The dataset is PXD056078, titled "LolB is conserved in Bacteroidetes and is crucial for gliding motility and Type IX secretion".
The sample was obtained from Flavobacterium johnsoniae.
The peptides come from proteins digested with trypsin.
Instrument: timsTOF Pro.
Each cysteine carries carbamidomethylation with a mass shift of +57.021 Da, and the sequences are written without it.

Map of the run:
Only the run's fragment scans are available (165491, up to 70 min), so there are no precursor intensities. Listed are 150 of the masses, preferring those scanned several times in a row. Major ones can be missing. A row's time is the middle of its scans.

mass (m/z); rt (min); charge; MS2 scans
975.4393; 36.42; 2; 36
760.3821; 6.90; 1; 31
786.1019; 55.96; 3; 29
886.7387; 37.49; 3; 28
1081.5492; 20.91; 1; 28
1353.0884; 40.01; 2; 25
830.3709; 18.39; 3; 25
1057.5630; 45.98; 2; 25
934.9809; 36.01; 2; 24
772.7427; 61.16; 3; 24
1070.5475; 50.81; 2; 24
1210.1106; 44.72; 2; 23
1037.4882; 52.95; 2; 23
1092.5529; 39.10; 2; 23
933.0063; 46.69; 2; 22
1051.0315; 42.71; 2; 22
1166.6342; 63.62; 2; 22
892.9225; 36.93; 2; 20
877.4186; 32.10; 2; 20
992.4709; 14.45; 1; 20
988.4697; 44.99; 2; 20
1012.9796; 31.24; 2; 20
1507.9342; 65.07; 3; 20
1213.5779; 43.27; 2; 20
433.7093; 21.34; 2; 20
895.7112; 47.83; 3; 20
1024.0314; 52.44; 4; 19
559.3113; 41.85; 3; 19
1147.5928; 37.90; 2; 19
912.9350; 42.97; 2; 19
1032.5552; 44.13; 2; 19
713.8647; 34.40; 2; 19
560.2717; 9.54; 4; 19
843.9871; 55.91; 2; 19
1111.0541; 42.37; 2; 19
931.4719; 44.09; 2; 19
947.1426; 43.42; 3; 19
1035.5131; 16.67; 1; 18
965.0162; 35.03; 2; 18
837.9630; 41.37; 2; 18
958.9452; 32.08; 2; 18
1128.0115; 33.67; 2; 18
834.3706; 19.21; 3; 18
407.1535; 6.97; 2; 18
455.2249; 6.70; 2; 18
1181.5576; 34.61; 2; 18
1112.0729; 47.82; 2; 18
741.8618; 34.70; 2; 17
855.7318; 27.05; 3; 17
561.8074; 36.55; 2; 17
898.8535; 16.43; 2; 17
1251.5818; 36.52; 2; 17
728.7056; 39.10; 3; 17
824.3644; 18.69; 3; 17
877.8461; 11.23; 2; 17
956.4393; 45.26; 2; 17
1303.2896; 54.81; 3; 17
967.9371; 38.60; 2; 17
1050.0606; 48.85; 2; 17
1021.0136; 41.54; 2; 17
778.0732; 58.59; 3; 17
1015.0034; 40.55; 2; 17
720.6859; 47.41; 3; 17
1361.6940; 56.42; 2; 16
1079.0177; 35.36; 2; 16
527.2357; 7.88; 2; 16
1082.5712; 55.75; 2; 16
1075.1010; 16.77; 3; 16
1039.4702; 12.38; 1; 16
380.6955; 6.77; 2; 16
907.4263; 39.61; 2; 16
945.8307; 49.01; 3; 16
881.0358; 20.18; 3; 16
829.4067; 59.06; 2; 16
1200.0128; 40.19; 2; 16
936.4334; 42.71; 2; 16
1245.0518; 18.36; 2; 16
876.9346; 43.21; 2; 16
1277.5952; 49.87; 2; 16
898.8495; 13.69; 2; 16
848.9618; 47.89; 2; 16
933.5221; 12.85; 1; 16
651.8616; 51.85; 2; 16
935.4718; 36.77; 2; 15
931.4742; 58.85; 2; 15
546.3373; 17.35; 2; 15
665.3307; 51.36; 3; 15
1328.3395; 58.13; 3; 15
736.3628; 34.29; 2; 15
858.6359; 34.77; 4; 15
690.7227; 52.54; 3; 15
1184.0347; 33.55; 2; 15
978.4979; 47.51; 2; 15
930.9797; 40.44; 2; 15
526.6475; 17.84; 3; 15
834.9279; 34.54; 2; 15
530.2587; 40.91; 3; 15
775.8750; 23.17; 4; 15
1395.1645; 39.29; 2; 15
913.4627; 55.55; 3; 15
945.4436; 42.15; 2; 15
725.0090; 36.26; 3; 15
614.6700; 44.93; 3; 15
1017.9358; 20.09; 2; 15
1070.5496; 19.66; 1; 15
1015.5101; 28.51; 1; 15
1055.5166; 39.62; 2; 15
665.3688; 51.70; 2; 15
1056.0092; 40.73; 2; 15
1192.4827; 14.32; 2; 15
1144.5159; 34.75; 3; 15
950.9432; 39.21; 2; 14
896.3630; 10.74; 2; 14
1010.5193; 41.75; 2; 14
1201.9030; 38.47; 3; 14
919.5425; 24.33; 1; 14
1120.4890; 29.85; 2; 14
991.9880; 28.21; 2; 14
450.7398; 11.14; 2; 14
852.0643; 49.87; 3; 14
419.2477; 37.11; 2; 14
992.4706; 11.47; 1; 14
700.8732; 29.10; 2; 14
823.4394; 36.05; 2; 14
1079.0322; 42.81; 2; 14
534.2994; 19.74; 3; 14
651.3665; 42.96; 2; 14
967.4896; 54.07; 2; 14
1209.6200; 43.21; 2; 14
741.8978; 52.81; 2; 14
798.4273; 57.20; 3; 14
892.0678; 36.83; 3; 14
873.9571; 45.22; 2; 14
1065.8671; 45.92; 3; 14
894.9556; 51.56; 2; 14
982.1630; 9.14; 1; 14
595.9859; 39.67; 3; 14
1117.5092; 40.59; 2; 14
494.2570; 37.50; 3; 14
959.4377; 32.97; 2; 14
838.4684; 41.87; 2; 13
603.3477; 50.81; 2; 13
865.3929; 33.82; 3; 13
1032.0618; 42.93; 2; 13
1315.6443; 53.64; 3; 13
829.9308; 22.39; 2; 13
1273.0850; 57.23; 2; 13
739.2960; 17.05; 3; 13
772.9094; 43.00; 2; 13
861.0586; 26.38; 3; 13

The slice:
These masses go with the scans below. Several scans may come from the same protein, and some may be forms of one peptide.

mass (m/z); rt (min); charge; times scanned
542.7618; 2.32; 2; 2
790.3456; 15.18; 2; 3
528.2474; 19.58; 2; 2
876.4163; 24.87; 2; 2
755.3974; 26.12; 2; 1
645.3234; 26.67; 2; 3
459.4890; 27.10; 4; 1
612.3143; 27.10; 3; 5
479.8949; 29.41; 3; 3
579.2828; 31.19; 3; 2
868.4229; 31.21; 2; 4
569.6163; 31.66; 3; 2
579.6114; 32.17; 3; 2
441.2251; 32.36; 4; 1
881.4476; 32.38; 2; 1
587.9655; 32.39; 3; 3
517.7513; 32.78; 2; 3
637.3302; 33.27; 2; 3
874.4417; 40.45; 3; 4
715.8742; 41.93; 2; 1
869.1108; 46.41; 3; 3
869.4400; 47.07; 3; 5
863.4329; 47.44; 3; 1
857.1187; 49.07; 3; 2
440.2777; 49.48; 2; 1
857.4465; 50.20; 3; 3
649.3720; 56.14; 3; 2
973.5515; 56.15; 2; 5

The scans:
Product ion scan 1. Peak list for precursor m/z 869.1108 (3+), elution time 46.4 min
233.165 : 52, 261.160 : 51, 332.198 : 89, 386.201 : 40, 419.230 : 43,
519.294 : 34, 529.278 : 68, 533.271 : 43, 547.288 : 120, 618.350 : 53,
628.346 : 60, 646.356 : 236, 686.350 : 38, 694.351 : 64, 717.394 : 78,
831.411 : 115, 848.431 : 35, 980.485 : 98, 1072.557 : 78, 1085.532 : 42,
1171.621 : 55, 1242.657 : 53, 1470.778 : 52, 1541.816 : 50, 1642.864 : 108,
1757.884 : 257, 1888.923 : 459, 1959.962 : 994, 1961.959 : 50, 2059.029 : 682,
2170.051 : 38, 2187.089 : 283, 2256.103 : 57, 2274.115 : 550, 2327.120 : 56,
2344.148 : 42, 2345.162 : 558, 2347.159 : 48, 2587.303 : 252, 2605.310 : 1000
Assigned peaks: {"694.351": "y7", "831.411": "y8", "1072.557": "y10", "1171.621": "y11", "1242.657": "y12", "686.350": "y13++", "1470.778": "y14", "1541.816": "y15", "1642.864": "y16", "1757.884": "y17", "1888.923": "y18", "1959.962": "y19", "980.485": "y19++", "2059.029": "y20", "2187.089": "y21", "2274.115": "y22", "2345.162": "y23", "261.160": "b2", "332.198": "b3", "419.230": "b4", "547.288": "b5", "646.356": "b6", "717.394": "b7", "848.431": "b8", "2170.051": "y21-NH3", "1085.532": "y21-NH3++", "2256.103": "y22-H2O", "529.278": "b5-H2O", "628.346": "b6-H2O", "233.165": "a2", "519.294": "a5", "2605.310": "precursor", "386.201": "int(ASQV)"}
Potential peptides:
1. LFASQVAMDTAVEAVQIHGGNGYVK (99%)
From: Cyclohex-1-ene-1-carbonyl-CoA dehydrogenase (SAMN05444388_103441, A0A1M5LF86)

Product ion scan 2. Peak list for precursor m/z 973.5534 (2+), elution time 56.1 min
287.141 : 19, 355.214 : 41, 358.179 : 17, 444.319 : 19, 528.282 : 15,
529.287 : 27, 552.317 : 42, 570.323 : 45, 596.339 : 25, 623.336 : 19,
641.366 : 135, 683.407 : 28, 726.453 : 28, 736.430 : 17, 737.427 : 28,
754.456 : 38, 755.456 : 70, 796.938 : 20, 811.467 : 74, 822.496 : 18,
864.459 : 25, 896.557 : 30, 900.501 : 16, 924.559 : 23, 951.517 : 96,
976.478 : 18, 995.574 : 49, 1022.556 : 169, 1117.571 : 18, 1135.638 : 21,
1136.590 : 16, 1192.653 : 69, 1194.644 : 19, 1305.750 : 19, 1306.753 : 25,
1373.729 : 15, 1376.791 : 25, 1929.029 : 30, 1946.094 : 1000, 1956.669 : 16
Assigned peaks: {"444.319": "y4", "736.430": "y6", "951.517": "y9", "1022.556": "y10", "1135.638": "y11", "1192.653": "y12", "1305.750": "y13", "1376.791": "y14", "570.323": "b6", "641.366": "b7", "754.456": "b8", "811.467": "b9", "924.559": "b10", "995.574": "b11", "1373.729": "b15", "552.317": "b6-H2O", "737.427": "b8-NH3", "726.453": "a8", "896.557": "a10", "1946.094": "precursor", "1306.753": "y13 isotope"}
Potential peptides:
1. IGIASQALGIASGAYELALK (90%)
From: Cyclohex-1-ene-1-carbonyl-CoA dehydrogenase (SAMN05444388_103441, A0A1M5LF86)

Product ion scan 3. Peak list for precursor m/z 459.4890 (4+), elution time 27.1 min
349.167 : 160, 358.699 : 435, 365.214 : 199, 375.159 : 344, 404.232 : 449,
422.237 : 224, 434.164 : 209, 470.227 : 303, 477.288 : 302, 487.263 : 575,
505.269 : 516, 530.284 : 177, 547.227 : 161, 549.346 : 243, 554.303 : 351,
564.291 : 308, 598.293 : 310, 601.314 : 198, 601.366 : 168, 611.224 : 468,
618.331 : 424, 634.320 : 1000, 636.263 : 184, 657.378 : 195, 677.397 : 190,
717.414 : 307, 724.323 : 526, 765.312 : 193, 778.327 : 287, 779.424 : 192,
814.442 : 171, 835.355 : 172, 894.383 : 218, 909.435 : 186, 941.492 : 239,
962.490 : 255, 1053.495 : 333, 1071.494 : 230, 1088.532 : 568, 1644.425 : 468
Assigned peaks: {"365.214": "y3", "549.346": "y5", "677.397": "y6", "814.442": "y7", "1088.532": "y9", "601.314": "y10++", "404.232": "b4", "505.269": "b5", "634.320": "b6", "1071.494": "y9-NH3", "487.263": "b5-H2O"}
Potential peptides:
1. KAFGTEICNHQAIAFK (99%)
From: Cyclohex-1-ene-1-carbonyl-CoA dehydrogenase (SAMN05444388_103441, A0A1M5LF86)

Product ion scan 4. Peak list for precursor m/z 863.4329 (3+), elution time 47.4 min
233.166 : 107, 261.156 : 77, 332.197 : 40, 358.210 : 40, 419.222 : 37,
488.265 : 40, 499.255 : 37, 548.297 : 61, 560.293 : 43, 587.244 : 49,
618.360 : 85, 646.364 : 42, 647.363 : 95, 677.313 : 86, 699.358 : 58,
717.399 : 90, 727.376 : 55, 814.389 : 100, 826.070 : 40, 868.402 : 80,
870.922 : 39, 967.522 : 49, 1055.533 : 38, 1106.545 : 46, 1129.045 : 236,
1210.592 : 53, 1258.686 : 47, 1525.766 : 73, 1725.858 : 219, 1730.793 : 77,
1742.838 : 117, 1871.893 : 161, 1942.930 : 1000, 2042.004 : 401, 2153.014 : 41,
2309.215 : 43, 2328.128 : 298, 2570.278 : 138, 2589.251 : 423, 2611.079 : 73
Assigned peaks: {"677.313": "y7", "814.389": "y8", "1055.533": "y10", "727.376": "y14++", "870.922": "y17++", "1871.893": "y18", "1942.930": "y19", "2042.004": "y20", "1129.045": "y22++", "2328.128": "y23", "261.156": "b2", "332.197": "b3", "419.222": "b4", "646.364": "b6", "717.399": "b7", "2153.014": "y21-NH3", "233.166": "a2", "618.360": "a6"}
Potential peptides:
1. LFASQVAMDTAVEAVQIHGGN[Ammonia-loss]GYVK (35%)
From: Cyclohex-1-ene-1-carbonyl-CoA dehydrogenase (SAMN05444388_103441, A0A1M5LF86), if the peptide is right

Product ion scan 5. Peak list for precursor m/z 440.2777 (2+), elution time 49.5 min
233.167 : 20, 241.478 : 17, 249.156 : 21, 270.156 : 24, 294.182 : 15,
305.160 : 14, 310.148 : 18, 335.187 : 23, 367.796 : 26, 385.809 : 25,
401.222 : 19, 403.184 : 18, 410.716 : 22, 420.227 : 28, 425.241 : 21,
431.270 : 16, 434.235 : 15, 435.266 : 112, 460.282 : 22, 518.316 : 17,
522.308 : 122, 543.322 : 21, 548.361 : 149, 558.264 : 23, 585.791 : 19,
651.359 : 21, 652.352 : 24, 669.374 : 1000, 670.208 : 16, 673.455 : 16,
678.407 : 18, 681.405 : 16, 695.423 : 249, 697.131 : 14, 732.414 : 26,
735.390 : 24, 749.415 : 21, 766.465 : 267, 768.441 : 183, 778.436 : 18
Assigned peaks: {"435.266": "y3", "548.361": "y4", "695.423": "y5", "766.465": "y6", "678.407": "y5-NH3", "431.270": "precursor-H2O++"}
Potential peptides:
1. IAFLFIR (95%)
From: Divalent anion:Na+ symporter, DASS family (SAMN05444388_10385, A0A1M5KI10)

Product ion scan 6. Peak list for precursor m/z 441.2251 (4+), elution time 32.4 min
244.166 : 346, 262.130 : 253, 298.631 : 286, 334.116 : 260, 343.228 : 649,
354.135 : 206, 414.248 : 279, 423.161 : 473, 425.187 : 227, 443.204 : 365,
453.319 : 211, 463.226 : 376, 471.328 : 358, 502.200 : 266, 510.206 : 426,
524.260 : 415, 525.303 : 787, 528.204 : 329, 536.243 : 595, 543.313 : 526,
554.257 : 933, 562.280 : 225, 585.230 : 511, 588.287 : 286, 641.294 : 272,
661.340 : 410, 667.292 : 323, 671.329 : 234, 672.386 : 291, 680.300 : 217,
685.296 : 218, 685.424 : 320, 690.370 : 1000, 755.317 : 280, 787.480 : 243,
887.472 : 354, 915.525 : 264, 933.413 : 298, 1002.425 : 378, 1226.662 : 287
Assigned peaks: {"244.166": "y2", "343.228": "y3", "471.328": "y4", "685.424": "y6", "585.230": "b6", "453.319": "y4-H2O", "915.525": "y8-H2O", "680.300": "b7-H2O"}
Potential peptides:
1. GSDTHSLMFTDVKVPK (90%)
From: Cyclohex-1-ene-1-carbonyl-CoA dehydrogenase (SAMN05444388_103441, A0A1M5LF86)

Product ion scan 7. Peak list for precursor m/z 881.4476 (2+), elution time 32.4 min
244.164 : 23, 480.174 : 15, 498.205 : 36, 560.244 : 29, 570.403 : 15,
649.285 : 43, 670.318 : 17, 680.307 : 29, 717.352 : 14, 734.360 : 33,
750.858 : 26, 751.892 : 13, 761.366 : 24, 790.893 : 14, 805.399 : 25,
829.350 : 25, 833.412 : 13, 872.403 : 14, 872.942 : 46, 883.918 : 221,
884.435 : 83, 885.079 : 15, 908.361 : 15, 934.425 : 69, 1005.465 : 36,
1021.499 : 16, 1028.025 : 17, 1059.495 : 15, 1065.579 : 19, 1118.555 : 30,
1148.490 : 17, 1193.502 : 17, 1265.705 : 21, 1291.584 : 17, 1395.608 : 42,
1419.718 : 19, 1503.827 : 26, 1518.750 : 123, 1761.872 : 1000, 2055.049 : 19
Assigned peaks: {"244.164": "y2", "570.403": "y5", "751.892": "y13++", "829.350": "b8", "1291.584": "b12", "1518.750": "b14", "680.307": "b7-H2O", "750.858": "b14-H2O++", "872.942": "precursor-NH3++"}
Potential peptides:
1. GSDTHSLMFTDVKVPK (90%)
From: Cyclohex-1-ene-1-carbonyl-CoA dehydrogenase (SAMN05444388_103441, A0A1M5LF86)

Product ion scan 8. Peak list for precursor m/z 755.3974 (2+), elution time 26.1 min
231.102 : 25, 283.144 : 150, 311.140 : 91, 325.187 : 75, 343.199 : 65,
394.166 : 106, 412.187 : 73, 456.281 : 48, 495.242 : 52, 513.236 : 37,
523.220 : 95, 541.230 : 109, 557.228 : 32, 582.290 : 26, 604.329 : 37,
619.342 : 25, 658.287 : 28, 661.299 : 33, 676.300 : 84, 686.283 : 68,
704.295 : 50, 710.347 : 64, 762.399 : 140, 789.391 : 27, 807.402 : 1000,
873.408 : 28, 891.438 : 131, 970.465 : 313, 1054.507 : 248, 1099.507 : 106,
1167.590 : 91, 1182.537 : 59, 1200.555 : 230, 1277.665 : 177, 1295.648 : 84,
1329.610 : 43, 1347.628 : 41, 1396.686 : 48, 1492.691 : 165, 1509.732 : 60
Assigned peaks: {"604.329": "y5", "762.399": "y7", "891.438": "y8", "1054.507": "y9", "1167.590": "y10", "1295.648": "y11", "1396.686": "y12", "343.199": "b3", "456.281": "b4", "619.342": "b5", "325.187": "b3-H2O"}
Potential peptides:
1. ITQIYEGTSEIQK (99%)
From: Cyclohex-1-ene-1-carbonyl-CoA dehydrogenase (SAMN05444388_103441, A0A1M5LF86)
Probably mixed in: YFTEYPAGSGQYK, 2+, precursor 755.84. Ions: b2 311.140, b3 412.187, b4 541.230, y5 582.290, b5 704.295, y7 710.347, y8 807.402, y9 970.465, y10 1099.507, y11 1200.555, y12 1347.628

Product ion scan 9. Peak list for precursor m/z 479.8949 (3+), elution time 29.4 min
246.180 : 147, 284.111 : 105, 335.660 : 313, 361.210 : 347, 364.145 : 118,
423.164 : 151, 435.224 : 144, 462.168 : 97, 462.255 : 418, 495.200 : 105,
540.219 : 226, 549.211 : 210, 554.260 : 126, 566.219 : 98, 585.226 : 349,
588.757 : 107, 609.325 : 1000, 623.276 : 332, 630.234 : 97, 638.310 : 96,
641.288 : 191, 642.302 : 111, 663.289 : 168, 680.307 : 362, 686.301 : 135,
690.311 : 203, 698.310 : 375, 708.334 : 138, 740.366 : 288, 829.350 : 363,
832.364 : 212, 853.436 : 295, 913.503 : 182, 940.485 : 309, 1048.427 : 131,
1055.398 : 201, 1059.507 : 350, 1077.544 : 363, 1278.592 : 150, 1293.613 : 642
Assigned peaks: {"246.180": "y2", "361.210": "y3", "462.255": "y4", "609.325": "y5", "740.366": "y6", "940.485": "y8", "1077.544": "y9", "1293.613": "y11", "585.226": "b6", "698.310": "b7", "829.350": "b8", "638.310": "y11-H2O++", "284.111": "b6-H2O++", "680.307": "b7-H2O"}
Potential peptides:
1. GSDTHSLMFTDVK (99%)
From: Cyclohex-1-ene-1-carbonyl-CoA dehydrogenase (SAMN05444388_103441, A0A1M5LF86)

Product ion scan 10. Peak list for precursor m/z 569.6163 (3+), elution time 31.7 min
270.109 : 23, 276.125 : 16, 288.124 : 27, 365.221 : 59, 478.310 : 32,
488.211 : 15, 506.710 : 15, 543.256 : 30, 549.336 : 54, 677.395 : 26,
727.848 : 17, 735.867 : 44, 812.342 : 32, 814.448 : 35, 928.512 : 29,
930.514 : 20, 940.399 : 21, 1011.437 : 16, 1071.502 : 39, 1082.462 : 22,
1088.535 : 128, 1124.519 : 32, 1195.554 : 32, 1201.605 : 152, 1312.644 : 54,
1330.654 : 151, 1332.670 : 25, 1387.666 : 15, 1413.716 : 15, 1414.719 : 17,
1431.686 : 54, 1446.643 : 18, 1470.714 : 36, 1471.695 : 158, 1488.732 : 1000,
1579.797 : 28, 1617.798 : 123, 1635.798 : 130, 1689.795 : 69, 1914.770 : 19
Compared with scan 3, this peptide measures about 128.10 Da lighter. Shared peaks include scan 3's y3, y5, y6, y7 and y9.
Assigned peaks: {"365.221": "y3", "478.310": "y4", "549.336": "y5", "677.395": "y6", "814.448": "y7", "928.512": "y8", "1088.535": "y9", "1201.605": "y10", "1330.654": "y11", "1431.686": "y12", "1488.732": "y13", "1635.798": "y14", "1071.502": "y9-NH3", "1312.644": "y11-H2O", "1413.716": "y12-H2O", "1470.714": "y13-H2O", "1471.695": "y13-NH3", "735.867": "y13-H2O++", "1617.798": "y14-H2O", "488.211": "b5-H2O", "506.710": "b9-H2O++", "1414.719": "y12-H2O isotope"}
Potential peptides:
1. AFGTEICNHQAIAFK (99%)
From: Cyclohex-1-ene-1-carbonyl-CoA dehydrogenase (SAMN05444388_103441, A0A1M5LF86)

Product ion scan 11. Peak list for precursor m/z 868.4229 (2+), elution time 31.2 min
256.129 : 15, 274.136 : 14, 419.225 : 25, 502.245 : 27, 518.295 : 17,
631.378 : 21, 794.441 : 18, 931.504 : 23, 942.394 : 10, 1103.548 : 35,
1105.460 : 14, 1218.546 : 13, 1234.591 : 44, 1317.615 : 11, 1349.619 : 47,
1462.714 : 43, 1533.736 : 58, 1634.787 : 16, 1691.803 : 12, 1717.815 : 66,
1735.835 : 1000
Assigned peaks: {"419.225": "y4", "518.295": "y5", "631.378": "y6", "794.441": "y7", "931.504": "y8", "1103.548": "y10", "1234.591": "y11", "1349.619": "y12", "1462.714": "y13", "1533.736": "y14", "1634.787": "y15", "274.136": "b3", "502.245": "b5", "942.394": "b9", "1105.460": "b10", "1218.546": "b11", "1317.615": "b12", "256.129": "b3-H2O", "1735.835": "precursor"}
Potential peptides:
1. TTAIDMGDHYLVNGTK (99%)
From: Cyclohex-1-ene-1-carbonyl-CoA dehydrogenase (SAMN05444388_103441, A0A1M5LF86)

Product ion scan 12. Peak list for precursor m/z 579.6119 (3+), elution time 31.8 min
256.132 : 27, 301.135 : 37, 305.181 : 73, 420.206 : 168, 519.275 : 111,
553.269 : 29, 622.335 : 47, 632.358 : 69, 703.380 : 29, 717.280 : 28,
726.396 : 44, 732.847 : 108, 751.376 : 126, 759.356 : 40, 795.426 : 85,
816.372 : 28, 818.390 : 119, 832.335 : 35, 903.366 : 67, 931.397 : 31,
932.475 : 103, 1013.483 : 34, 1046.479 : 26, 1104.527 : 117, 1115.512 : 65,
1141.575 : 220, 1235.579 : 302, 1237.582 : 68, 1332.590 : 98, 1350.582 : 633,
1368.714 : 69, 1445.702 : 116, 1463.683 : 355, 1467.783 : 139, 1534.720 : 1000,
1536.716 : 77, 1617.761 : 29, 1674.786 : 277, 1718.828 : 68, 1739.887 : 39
Against scan 11, this peptide measures about 0.98 Da heavier. Moved by the same mass: that scan's y4 to 420.206, y5 to 519.275, y6 to 632.358, y7 to 795.426, y8 to 932.475.
Assigned peaks: {"305.181": "y3", "420.206": "y4", "519.275": "y5", "632.358": "y6", "795.426": "y7", "932.475": "y8", "1104.527": "y10", "1235.579": "y11", "1350.582": "y12", "1463.683": "y13", "1534.720": "y14", "818.390": "y15++", "1332.590": "y12-H2O", "759.356": "y14-NH3++", "1617.761": "y15-H2O", "256.132": "b3-H2O"}
Potential peptides:
1. TTAIDMGDHYLVN[Deamidated]GTK (99%)
From: Cyclohex-1-ene-1-carbonyl-CoA dehydrogenase (SAMN05444388_103441, A0A1M5LF86)

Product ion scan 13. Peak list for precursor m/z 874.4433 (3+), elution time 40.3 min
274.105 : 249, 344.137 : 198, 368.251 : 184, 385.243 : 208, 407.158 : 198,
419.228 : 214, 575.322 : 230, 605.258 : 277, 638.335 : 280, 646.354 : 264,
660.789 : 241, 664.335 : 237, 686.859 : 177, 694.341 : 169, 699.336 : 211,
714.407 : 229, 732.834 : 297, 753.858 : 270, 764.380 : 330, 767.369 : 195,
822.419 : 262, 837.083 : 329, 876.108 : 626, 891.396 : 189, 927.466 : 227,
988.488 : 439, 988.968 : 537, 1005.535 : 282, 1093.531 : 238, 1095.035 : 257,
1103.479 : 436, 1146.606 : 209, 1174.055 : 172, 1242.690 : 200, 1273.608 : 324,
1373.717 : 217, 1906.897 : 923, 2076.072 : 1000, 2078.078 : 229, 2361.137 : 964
Against scan 1, the neutral mass is about 16.00 Da heavier. The peaks in common include scan 1's b4, b6 and y7. Shifted by that mass, divided by the ion's charge: that scan's y19++ to 988.488, y23 to 2361.137.
Assigned peaks: {"694.341": "y7", "988.488": "y19++", "2361.137": "y23", "419.228": "b4", "646.354": "b6", "927.466": "y9-NH3", "1093.531": "y21-NH3++"}
Potential peptides:
1. LFASQVAM[Oxidation]DTAVEAVQIHGGNGYVK (60%)
From: Cyclohex-1-ene-1-carbonyl-CoA dehydrogenase (SAMN05444388_103441, A0A1M5LF86), if the peptide is right

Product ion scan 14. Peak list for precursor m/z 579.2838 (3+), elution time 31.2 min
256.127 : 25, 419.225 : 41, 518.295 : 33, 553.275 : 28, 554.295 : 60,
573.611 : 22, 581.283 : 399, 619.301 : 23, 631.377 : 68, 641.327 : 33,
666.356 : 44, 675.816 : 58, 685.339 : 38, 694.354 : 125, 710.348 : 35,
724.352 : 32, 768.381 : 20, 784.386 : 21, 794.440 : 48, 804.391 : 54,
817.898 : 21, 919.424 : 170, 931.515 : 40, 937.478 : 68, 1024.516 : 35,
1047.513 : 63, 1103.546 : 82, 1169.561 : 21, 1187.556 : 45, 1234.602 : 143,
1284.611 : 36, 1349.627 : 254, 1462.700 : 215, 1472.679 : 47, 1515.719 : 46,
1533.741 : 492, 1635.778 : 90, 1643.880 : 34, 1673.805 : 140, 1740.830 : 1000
Same neutral mass as scan 11, at another charge and at about the same time. Shared peaks include scan 11's y6, y7, y8, y10, y11, y12, y13 and y14.
Assigned peaks: {"419.225": "y4", "518.295": "y5", "631.377": "y6", "794.440": "y7", "931.515": "y8", "1103.546": "y10", "1234.602": "y11", "1349.627": "y12", "1462.700": "y13", "1533.741": "y14", "817.898": "y15++", "1515.719": "y14-H2O", "256.127": "b3-H2O", "573.611": "precursor-NH3+++"}
Potential peptides:
1. TTAIDMGDHYLVNGTK (99%)
From: Cyclohex-1-ene-1-carbonyl-CoA dehydrogenase (SAMN05444388_103441, A0A1M5LF86)

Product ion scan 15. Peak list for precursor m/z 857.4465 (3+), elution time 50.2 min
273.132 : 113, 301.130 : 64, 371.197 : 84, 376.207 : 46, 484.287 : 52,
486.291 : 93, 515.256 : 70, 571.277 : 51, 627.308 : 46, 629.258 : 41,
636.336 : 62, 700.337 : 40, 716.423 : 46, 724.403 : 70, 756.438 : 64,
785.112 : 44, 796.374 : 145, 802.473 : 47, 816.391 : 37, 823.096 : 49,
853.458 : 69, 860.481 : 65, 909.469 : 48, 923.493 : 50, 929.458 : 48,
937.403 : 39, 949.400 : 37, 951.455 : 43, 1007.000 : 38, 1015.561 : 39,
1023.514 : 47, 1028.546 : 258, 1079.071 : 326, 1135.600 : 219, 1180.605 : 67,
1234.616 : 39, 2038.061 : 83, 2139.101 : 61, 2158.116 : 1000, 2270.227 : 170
Assigned peaks: {"486.291": "y4", "724.403": "y6", "923.493": "y8", "1028.546": "y19++", "1079.071": "y20++", "2270.227": "y21", "1135.600": "y21++", "301.130": "b2", "515.256": "b4", "2038.061": "y19-H2O", "2139.101": "y20-H2O", "273.132": "a2"}
Potential peptides:
1. NWITN[Deamidated]GNTASVYLVIAQTHPELK (55%)
2. NWITNGN[Deamidated]TASVYLVIAQTHPELK (10%)
The peaks do not settle the modification site.
From: Cyclohex-1-ene-1-carbonyl-CoA dehydrogenase (SAMN05444388_103441, A0A1M5LF86), if the peptide is right

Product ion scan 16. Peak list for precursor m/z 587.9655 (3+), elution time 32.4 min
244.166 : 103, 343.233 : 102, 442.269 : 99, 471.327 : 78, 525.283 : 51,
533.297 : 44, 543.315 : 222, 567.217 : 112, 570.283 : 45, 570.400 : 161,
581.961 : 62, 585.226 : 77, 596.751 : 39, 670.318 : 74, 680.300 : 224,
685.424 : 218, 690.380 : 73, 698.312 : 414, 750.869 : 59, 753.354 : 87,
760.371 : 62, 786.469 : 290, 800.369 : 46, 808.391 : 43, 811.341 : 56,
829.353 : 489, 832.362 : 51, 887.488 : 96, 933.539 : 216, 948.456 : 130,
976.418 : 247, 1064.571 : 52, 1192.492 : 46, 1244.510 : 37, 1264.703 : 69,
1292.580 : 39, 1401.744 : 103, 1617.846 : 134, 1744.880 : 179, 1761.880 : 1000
Same neutral mass as scan 6, in a different charge state and at about the same time. The peaks in common include scan 6's b6, y2, y3, y4 and y6.
Assigned peaks: {"244.166": "y2", "343.233": "y3", "471.327": "y4", "570.400": "y5", "685.424": "y6", "786.469": "y7", "933.539": "y8", "1064.571": "y9", "1264.703": "y11", "1401.744": "y12", "1617.846": "y14", "585.226": "b6", "698.312": "b7", "829.353": "b8", "976.418": "b9", "1192.492": "b11", "596.751": "b11++", "808.391": "b15++", "567.217": "b6-H2O", "680.300": "b7-H2O", "811.341": "b8-H2O", "750.869": "b14-H2O++", "670.318": "a7", "581.961": "precursor-H2O+++", "1761.880": "precursor", "442.269": "int(DVKV)"}
Potential peptides:
1. GSDTHSLMFTDVKVPK (99%)
From: Cyclohex-1-ene-1-carbonyl-CoA dehydrogenase (SAMN05444388_103441, A0A1M5LF86)

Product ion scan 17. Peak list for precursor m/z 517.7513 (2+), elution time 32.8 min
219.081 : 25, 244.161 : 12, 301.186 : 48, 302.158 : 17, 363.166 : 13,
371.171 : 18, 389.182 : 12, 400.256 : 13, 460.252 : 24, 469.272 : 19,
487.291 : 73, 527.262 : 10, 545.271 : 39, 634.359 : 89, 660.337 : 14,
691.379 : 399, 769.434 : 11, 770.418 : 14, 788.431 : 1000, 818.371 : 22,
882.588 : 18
Assigned peaks: {"244.161": "y2", "301.186": "y3", "400.256": "y4", "487.291": "y5", "634.359": "y6", "691.379": "y7", "788.431": "y8", "469.272": "y5-H2O", "770.418": "y8-H2O", "219.081": "a2", "389.182": "int(PGFS)", "545.271": "int(PGFSVG)"}
Potential peptides:
1. DMPGFSVGPK (99%)
From: Cyclohex-1-ene-1-carbonyl-CoA dehydrogenase (SAMN05444388_103441, A0A1M5LF86)

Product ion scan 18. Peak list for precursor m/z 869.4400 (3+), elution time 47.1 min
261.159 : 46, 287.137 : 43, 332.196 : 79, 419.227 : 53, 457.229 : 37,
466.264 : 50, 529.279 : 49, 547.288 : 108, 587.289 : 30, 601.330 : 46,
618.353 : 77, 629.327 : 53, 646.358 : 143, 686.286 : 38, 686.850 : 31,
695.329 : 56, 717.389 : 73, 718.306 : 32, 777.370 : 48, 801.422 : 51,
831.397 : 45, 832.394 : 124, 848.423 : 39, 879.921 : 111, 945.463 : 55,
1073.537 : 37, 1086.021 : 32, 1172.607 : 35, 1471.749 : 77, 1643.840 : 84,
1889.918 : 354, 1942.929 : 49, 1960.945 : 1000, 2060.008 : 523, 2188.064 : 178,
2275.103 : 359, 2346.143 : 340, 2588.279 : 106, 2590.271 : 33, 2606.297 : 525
Against scan 1, this peptide measures about 0.99 Da heavier. Shared peaks include scan 1's b2, b3, b4, b5, b6, b7 and b8. Shifted by that mass, divided by the ion's charge: scan 1's y7 to 695.329, y8 to 832.394, y10 to 1073.537, y11 to 1172.607, y13++ to 686.850.
Assigned peaks: {"466.264": "y4", "695.329": "y7", "832.394": "y8", "945.463": "y9", "1073.537": "y10", "1172.607": "y11", "686.850": "y13++", "1471.749": "y14", "1643.840": "y16", "879.921": "y17++", "1889.918": "y18", "1960.945": "y19", "2060.008": "y20", "2188.064": "y21", "2275.103": "y22", "2346.143": "y23", "261.159": "b2", "332.196": "b3", "419.227": "b4", "547.288": "b5", "646.358": "b6", "717.389": "b7", "848.423": "b8", "1942.929": "y19-H2O", "1086.021": "y21-NH3++", "529.279": "b5-H2O", "629.327": "b6-NH3", "831.397": "b8-NH3", "2606.297": "precursor", "287.137": "int(ASQ)"}
Potential peptides:
1. LFASQVAMDTAVEAVQIHGGN[Deamidated]GYVK (95%)
From: Cyclohex-1-ene-1-carbonyl-CoA dehydrogenase (SAMN05444388_103441, A0A1M5LF86)

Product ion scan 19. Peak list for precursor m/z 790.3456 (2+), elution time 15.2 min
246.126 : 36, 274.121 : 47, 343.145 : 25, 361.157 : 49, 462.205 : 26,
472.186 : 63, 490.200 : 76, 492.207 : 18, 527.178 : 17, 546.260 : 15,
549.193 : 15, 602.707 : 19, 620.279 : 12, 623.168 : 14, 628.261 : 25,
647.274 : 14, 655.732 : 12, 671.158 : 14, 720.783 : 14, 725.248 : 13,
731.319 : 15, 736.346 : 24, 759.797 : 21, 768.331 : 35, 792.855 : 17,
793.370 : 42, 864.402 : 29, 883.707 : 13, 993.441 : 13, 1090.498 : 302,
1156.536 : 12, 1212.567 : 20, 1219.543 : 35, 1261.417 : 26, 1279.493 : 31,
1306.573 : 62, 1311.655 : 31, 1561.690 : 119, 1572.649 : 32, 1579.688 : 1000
Assigned peaks: {"736.346": "y7", "793.370": "y8", "864.402": "y9", "993.441": "y10", "1090.498": "y11", "1219.543": "y12", "1306.573": "y13", "274.121": "b2", "361.157": "b3", "490.200": "b4", "343.145": "b3-H2O", "472.186": "b4-H2O", "246.126": "a2", "1579.688": "precursor"}
Potential peptides:
1. CLSEPEAGSDATSQK (99%)
From: Cyclohex-1-ene-1-carbonyl-CoA dehydrogenase (SAMN05444388_103441, A0A1M5LF86)

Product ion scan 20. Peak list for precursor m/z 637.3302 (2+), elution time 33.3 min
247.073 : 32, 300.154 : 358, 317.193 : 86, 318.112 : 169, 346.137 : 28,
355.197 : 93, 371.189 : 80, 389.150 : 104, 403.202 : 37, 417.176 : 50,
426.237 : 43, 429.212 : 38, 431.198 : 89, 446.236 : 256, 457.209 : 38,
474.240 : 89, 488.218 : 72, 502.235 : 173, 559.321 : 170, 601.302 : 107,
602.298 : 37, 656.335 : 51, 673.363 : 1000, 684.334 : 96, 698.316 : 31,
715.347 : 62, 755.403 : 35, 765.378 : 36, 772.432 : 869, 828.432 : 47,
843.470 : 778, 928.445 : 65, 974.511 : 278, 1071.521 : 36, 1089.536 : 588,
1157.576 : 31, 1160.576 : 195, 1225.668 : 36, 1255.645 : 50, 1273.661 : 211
Assigned peaks: {"317.193": "y3", "446.236": "y4", "559.321": "y5", "673.363": "y6", "772.432": "y7", "843.470": "y8", "974.511": "y9", "1089.536": "y10", "1160.576": "y11", "300.154": "b3", "431.198": "b4", "502.235": "b5", "601.302": "b6", "715.347": "b7", "828.432": "b8", "429.212": "y4-NH3", "656.335": "y6-NH3", "755.403": "y7-NH3", "1071.521": "y10-H2O", "698.316": "b7-NH3", "403.202": "a4", "474.240": "a5", "1273.661": "precursor", "247.073": "int(DM)", "318.112": "int(ADM)", "389.150": "int(ADMA)"}
Potential peptides:
1. LADMAVNIEAAR (99%)
From: Cyclohex-1-ene-1-carbonyl-CoA dehydrogenase (SAMN05444388_103441, A0A1M5LF86)

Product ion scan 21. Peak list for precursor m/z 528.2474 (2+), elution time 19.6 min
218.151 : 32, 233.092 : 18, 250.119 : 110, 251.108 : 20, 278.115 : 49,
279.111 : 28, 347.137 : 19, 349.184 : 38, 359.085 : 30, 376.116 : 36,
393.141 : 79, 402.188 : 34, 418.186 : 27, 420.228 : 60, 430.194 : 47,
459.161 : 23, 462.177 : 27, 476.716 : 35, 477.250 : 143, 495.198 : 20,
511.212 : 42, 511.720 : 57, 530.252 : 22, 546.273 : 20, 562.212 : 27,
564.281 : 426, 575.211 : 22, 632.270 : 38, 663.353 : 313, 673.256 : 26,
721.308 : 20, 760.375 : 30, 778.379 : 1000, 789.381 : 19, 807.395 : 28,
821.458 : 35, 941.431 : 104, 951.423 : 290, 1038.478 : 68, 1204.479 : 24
Assigned peaks: {"218.151": "y2", "420.228": "y4", "477.250": "y5", "564.281": "y6", "663.353": "y7", "778.379": "y8", "941.431": "y9", "278.115": "b2", "393.141": "b3", "546.273": "y6-H2O", "760.375": "y8-H2O", "376.116": "b3-NH3", "562.212": "b5-NH3", "250.119": "a2", "347.137": "int(SGAM)"}
Potential peptides:
1. NYDVSGAMAK (99%)
From: Cyclohex-1-ene-1-carbonyl-CoA dehydrogenase (SAMN05444388_103441, A0A1M5LF86)

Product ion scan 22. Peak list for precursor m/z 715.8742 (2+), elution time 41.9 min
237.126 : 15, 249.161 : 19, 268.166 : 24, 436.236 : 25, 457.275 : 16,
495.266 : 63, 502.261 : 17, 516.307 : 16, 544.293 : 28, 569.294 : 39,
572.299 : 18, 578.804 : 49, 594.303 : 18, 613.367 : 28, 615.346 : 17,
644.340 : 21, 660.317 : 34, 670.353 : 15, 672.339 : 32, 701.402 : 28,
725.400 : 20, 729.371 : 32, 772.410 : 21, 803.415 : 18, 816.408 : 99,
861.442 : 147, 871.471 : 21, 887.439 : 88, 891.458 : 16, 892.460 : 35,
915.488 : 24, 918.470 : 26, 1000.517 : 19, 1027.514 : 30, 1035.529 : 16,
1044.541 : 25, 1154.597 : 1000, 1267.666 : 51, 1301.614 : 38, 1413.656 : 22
Assigned peaks: {"237.126": "y2", "544.293": "y5", "672.339": "y6", "729.371": "y7", "816.408": "y8", "887.439": "y9", "1000.517": "y10", "1154.597": "y12", "1267.666": "y13", "615.346": "b6", "569.294": "y12-NH3++", "249.161": "a2", "268.166": "int(LPG)"}
Potential peptides:
1. YLPGLASGQIHGAF (99%)
From: Cyclohex-1-ene-1-carbonyl-CoA dehydrogenase (SAMN05444388_103441, A0A1M5LF86)

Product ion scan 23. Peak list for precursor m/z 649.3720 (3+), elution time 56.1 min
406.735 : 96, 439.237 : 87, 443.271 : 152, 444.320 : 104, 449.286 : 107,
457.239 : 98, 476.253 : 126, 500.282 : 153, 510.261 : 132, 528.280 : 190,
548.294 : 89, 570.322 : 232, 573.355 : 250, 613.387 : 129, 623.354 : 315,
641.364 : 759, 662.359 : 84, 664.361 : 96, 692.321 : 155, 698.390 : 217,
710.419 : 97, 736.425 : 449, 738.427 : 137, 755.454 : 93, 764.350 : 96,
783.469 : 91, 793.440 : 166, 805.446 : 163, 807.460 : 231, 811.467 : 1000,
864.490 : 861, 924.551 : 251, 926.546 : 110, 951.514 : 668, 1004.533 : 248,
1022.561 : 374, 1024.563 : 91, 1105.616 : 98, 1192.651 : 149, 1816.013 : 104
Same neutral mass as scan 2, at another charge and at about the same time. Shared peaks include scan 2's b7, b9, b10, y4, y6, y9, y10 and y12.
Assigned peaks: {"444.320": "y4", "573.355": "y5", "736.425": "y6", "807.460": "y7", "864.490": "y8", "951.514": "y9", "476.253": "y9++", "1022.561": "y10", "1192.651": "y12", "570.322": "b6", "641.364": "b7", "811.467": "b9", "924.551": "b10", "1004.533": "y10-H2O", "1816.013": "y19-NH3", "623.354": "b7-H2O", "783.469": "a9"}
Potential peptides:
1. IGIASQALGIASGAYELALK (99%)
From: Cyclohex-1-ene-1-carbonyl-CoA dehydrogenase (SAMN05444388_103441, A0A1M5LF86)

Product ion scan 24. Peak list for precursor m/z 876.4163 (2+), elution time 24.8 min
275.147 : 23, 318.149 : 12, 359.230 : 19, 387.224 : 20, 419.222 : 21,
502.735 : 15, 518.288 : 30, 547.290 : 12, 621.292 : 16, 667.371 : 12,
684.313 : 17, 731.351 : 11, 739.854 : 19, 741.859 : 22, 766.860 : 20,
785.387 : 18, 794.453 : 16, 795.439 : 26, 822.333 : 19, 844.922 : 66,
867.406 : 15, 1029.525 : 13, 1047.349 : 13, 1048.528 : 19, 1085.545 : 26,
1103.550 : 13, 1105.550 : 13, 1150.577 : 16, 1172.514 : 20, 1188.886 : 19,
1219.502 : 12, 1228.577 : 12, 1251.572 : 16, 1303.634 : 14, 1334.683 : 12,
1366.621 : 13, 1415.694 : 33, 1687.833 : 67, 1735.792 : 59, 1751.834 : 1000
Compared with scan 11, this peptide measures about 15.99 Da heavier. Recurring here: scan 11's y4, y5, y7 and y10.
Assigned peaks: {"419.222": "y4", "518.288": "y5", "794.453": "y7", "1103.550": "y10", "739.854": "y13++", "387.224": "b4", "1085.545": "y10-H2O", "731.351": "y13-NH3++", "766.860": "y14-NH3++", "359.230": "a4", "867.406": "precursor-H2O++", "1751.834": "precursor"}
Potential peptides:
1. TTAIDM[Oxidation]GDHYLVNGTK (90%)
From: Cyclohex-1-ene-1-carbonyl-CoA dehydrogenase (SAMN05444388_103441, A0A1M5LF86)

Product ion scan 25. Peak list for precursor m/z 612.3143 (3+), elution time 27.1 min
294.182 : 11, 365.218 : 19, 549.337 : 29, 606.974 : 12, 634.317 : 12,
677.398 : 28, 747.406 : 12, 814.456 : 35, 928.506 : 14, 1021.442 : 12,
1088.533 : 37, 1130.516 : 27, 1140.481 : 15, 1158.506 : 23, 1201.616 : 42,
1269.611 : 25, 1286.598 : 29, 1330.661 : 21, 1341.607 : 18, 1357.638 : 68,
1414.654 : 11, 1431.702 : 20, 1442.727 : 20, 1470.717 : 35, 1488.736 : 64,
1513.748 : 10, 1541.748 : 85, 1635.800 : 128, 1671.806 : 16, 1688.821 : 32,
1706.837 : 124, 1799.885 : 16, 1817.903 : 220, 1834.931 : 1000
Same neutral mass as scan 3, in a different charge state and at about the same time. Shared peaks include that scan's b6, y3, y5, y6, y7 and y9.
Assigned peaks: {"294.182": "y2", "365.218": "y3", "549.337": "y5", "677.398": "y6", "814.456": "y7", "928.506": "y8", "1088.533": "y9", "1201.616": "y10", "1330.661": "y11", "1431.702": "y12", "1488.736": "y13", "1635.800": "y14", "1706.837": "y15", "634.317": "b6", "747.406": "b7", "1286.598": "b11", "1357.638": "b12", "1470.717": "b13", "1541.748": "b14", "1688.821": "b15", "1671.806": "b15-NH3", "1442.727": "a13", "1834.931": "precursor"}
Potential peptides:
1. KAFGTEICNHQAIAFK (99%)
From: Cyclohex-1-ene-1-carbonyl-CoA dehydrogenase (SAMN05444388_103441, A0A1M5LF86)

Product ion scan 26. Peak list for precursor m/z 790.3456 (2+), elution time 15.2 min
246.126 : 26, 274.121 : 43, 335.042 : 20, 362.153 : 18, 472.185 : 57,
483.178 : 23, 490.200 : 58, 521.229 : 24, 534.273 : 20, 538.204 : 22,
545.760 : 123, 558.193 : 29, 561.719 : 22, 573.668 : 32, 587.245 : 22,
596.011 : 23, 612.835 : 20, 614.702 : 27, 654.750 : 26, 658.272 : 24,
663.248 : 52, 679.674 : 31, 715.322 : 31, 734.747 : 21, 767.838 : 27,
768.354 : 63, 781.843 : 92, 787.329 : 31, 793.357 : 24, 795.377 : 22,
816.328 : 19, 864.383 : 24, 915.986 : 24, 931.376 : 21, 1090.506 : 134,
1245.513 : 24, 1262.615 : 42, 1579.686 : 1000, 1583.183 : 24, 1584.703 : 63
Same precursor as scan 19 and at about the same time. Recurring here: that scan's b2, b4, y8 and y11.
Assigned peaks: {"793.357": "y8", "1090.506": "y11", "545.760": "y11++", "274.121": "b2", "490.200": "b4", "587.245": "b5", "787.329": "b7", "931.376": "b9", "472.185": "b4-H2O", "246.126": "a2", "781.843": "precursor-NH3++", "1579.686": "precursor"}
Potential peptides:
1. CLSEPEAGSDATSQK (75%)
From: Cyclohex-1-ene-1-carbonyl-CoA dehydrogenase (SAMN05444388_103441, A0A1M5LF86), if the peptide is right

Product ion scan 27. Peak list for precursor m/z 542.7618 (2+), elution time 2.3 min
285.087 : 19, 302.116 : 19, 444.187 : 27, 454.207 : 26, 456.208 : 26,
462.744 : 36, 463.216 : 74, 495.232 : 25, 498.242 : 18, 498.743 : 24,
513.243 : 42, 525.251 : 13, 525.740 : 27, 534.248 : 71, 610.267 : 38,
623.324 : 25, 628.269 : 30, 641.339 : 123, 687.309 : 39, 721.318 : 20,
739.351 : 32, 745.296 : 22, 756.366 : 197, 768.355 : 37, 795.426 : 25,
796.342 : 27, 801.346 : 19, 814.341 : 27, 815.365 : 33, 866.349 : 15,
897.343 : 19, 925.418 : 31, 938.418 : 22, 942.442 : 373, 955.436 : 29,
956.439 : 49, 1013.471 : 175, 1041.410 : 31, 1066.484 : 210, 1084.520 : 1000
Assigned peaks: {"513.243": "y4", "641.339": "y5", "756.366": "y6", "942.442": "y7", "1013.471": "y8", "444.187": "b4", "687.309": "b6", "801.346": "b7", "938.418": "b8", "495.232": "y4-H2O", "623.324": "y5-H2O", "739.351": "y6-NH3", "925.418": "y7-NH3", "463.216": "y7-NH3++", "498.242": "y8-H2O++", "534.248": "precursor-NH3++", "1084.520": "precursor", "302.116": "int(WD)"}
Potential peptides:
1. AAWDKDNHK (99%)
From: Cyclohex-1-ene-1-carbonyl-CoA dehydrogenase (SAMN05444388_103441, A0A1M5LF86)

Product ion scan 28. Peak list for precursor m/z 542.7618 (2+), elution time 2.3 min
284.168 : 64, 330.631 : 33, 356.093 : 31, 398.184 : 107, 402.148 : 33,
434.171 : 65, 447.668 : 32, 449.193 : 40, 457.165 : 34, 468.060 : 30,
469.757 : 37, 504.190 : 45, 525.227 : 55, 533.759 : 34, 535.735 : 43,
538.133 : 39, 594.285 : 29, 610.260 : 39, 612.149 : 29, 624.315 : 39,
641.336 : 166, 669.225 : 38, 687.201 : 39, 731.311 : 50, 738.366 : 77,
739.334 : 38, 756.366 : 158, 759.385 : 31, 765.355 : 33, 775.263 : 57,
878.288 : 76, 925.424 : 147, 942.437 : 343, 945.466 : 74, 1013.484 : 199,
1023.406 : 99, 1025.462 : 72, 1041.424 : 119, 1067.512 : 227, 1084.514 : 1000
The same precursor as scan 27 and at about the same time. Recurring here: that scan's y5, y6, y7 and y8.
Assigned peaks: {"284.168": "y2", "641.336": "y5", "756.366": "y6", "942.437": "y7", "1013.484": "y8", "624.315": "y5-NH3", "738.366": "y6-H2O", "739.334": "y6-NH3", "925.424": "y7-NH3", "533.759": "precursor-H2O++", "1084.514": "precursor"}
Potential peptides:
1. AAWDKDNHK (99%)
From: Cyclohex-1-ene-1-carbonyl-CoA dehydrogenase (SAMN05444388_103441, A0A1M5LF86)

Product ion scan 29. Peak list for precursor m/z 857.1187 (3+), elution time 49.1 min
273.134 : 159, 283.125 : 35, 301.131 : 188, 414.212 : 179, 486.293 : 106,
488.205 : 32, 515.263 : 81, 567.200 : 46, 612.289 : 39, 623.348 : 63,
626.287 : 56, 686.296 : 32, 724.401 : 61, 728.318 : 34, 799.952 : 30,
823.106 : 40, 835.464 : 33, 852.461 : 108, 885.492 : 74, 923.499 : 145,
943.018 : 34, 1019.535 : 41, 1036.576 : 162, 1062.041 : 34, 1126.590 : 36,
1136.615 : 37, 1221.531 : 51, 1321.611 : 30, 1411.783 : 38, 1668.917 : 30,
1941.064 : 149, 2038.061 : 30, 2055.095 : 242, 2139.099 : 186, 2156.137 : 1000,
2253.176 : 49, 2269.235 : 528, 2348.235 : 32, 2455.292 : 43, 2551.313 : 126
Assigned peaks: {"486.293": "y4", "623.348": "y5", "724.401": "y6", "852.461": "y7", "923.499": "y8", "1036.576": "y9", "1411.783": "y12", "1668.917": "y15", "885.492": "y16++", "1941.064": "y18", "2055.095": "y19", "2156.137": "y20", "2269.235": "y21", "2455.292": "y22", "301.131": "b2", "414.212": "b3", "515.263": "b4", "1321.611": "b12", "1019.535": "y9-NH3", "2038.061": "y19-NH3", "2139.099": "y20-NH3", "1126.590": "y21-NH3++", "612.289": "b5-NH3", "273.134": "a2"}
Potential peptides:
1. NWITNGNTASVYLVIAQTHPELK (99%)
From: Cyclohex-1-ene-1-carbonyl-CoA dehydrogenase (SAMN05444388_103441, A0A1M5LF86)

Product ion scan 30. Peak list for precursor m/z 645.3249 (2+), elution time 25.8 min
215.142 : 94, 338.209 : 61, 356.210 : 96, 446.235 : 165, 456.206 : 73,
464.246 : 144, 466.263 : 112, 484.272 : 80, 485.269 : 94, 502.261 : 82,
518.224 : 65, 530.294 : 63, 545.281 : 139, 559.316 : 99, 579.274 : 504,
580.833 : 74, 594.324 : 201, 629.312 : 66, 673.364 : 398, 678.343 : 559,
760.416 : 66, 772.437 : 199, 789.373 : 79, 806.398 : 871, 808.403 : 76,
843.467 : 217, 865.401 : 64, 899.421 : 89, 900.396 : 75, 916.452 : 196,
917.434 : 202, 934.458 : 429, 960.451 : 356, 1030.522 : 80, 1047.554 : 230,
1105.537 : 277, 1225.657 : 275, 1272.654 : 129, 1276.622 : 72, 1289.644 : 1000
Compared with scan 20, this peptide measures about 15.99 Da heavier. The peaks in common include that scan's y4, y5, y6, y7 and y8. Shifted by that mass: that scan's b5 to 518.224, y10 to 1105.537.
Assigned peaks: {"446.235": "y4", "559.316": "y5", "673.364": "y6", "772.437": "y7", "843.467": "y8", "1105.537": "y10", "518.224": "b5", "1289.644": "precursor"}
Potential peptides:
1. LADM[Oxidation]AVNIEAAR (99%)
From: Cyclohex-1-ene-1-carbonyl-CoA dehydrogenase (SAMN05444388_103441, A0A1M5LF86)

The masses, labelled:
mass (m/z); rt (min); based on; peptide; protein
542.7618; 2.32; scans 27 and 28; AAWDKDNHK; Cyclohex-1-ene-1-carbonyl-CoA dehydrogenase (A0A1M5LF86)
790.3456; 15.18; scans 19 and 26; CLSEPEAGSDATSQK; Cyclohex-1-ene-1-carbonyl-CoA dehydrogenase (A0A1M5LF86)
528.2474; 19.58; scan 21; NYDVSGAMAK; Cyclohex-1-ene-1-carbonyl-CoA dehydrogenase (A0A1M5LF86)
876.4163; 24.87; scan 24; TTAIDM[Oxidation]GDHYLVNGTK; Cyclohex-1-ene-1-carbonyl-CoA dehydrogenase (A0A1M5LF86)
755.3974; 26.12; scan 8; ITQIYEGTSEIQK; Cyclohex-1-ene-1-carbonyl-CoA dehydrogenase (A0A1M5LF86)
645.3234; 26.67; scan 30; LADM[Oxidation]AVNIEAAR; Cyclohex-1-ene-1-carbonyl-CoA dehydrogenase (A0A1M5LF86)
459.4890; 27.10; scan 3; KAFGTEICNHQAIAFK; Cyclohex-1-ene-1-carbonyl-CoA dehydrogenase (A0A1M5LF86)
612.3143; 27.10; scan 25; KAFGTEICNHQAIAFK; Cyclohex-1-ene-1-carbonyl-CoA dehydrogenase (A0A1M5LF86)
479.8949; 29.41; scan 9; GSDTHSLMFTDVK; Cyclohex-1-ene-1-carbonyl-CoA dehydrogenase (A0A1M5LF86)
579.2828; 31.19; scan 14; TTAIDMGDHYLVNGTK; Cyclohex-1-ene-1-carbonyl-CoA dehydrogenase (A0A1M5LF86)
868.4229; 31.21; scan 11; TTAIDMGDHYLVNGTK; Cyclohex-1-ene-1-carbonyl-CoA dehydrogenase (A0A1M5LF86)
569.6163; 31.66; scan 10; AFGTEICNHQAIAFK; Cyclohex-1-ene-1-carbonyl-CoA dehydrogenase (A0A1M5LF86)
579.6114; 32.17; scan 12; TTAIDMGDHYLVN[Deamidated]GTK; Cyclohex-1-ene-1-carbonyl-CoA dehydrogenase (A0A1M5LF86)
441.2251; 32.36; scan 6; GSDTHSLMFTDVKVPK; Cyclohex-1-ene-1-carbonyl-CoA dehydrogenase (A0A1M5LF86)
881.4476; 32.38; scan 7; GSDTHSLMFTDVKVPK; Cyclohex-1-ene-1-carbonyl-CoA dehydrogenase (A0A1M5LF86)
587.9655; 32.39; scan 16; GSDTHSLMFTDVKVPK; Cyclohex-1-ene-1-carbonyl-CoA dehydrogenase (A0A1M5LF86)
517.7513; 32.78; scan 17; DMPGFSVGPK; Cyclohex-1-ene-1-carbonyl-CoA dehydrogenase (A0A1M5LF86)
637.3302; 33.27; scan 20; LADMAVNIEAAR; Cyclohex-1-ene-1-carbonyl-CoA dehydrogenase (A0A1M5LF86)
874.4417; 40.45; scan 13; LFASQVAM[Oxidation]DTAVEAVQIHGGNGYVK (uncertain); Cyclohex-1-ene-1-carbonyl-CoA dehydrogenase (A0A1M5LF86), if the peptide is right
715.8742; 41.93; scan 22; YLPGLASGQIHGAF; Cyclohex-1-ene-1-carbonyl-CoA dehydrogenase (A0A1M5LF86)
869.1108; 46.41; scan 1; LFASQVAMDTAVEAVQIHGGNGYVK; Cyclohex-1-ene-1-carbonyl-CoA dehydrogenase (A0A1M5LF86)
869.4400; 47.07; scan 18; LFASQVAMDTAVEAVQIHGGN[Deamidated]GYVK; Cyclohex-1-ene-1-carbonyl-CoA dehydrogenase (A0A1M5LF86)
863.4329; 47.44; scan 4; LFASQVAMDTAVEAVQIHGGN[Ammonia-loss]GYVK (only a guess); Cyclohex-1-ene-1-carbonyl-CoA dehydrogenase (A0A1M5LF86), if the peptide is right
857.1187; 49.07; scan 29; NWITNGNTASVYLVIAQTHPELK; Cyclohex-1-ene-1-carbonyl-CoA dehydrogenase (A0A1M5LF86)
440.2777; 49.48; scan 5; IAFLFIR; Divalent anion:Na+ symporter, DASS family (A0A1M5KI10)
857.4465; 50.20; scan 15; NWITN[Deamidated]GNTASVYLVIAQTHPELK (uncertain); Cyclohex-1-ene-1-carbonyl-CoA dehydrogenase (A0A1M5LF86), if the peptide is right
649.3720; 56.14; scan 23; IGIASQALGIASGAYELALK; Cyclohex-1-ene-1-carbonyl-CoA dehydrogenase (A0A1M5LF86)
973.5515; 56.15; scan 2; IGIASQALGIASGAYELALK; Cyclohex-1-ene-1-carbonyl-CoA dehydrogenase (A0A1M5LF86)

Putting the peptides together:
- Scans 1, 2, 3, 6, 7, 8, 9, 10, 11, 12, 14, 16, 17, 18, 19, 20, 21, 22, 23, 24, 25, 27, 28, 29 and 30: 15 peptides of Cyclohex-1-ene-1-carbonyl-CoA dehydrogenase (SAMN05444388_103441, A0A1M5LF86). These scans cover residues 110-177, 189-198, 206-221, 244-263, 269-296, 302-345 and 358-370 of its 380 residues. Scans 4, 13, 15 and 26 may belong here too.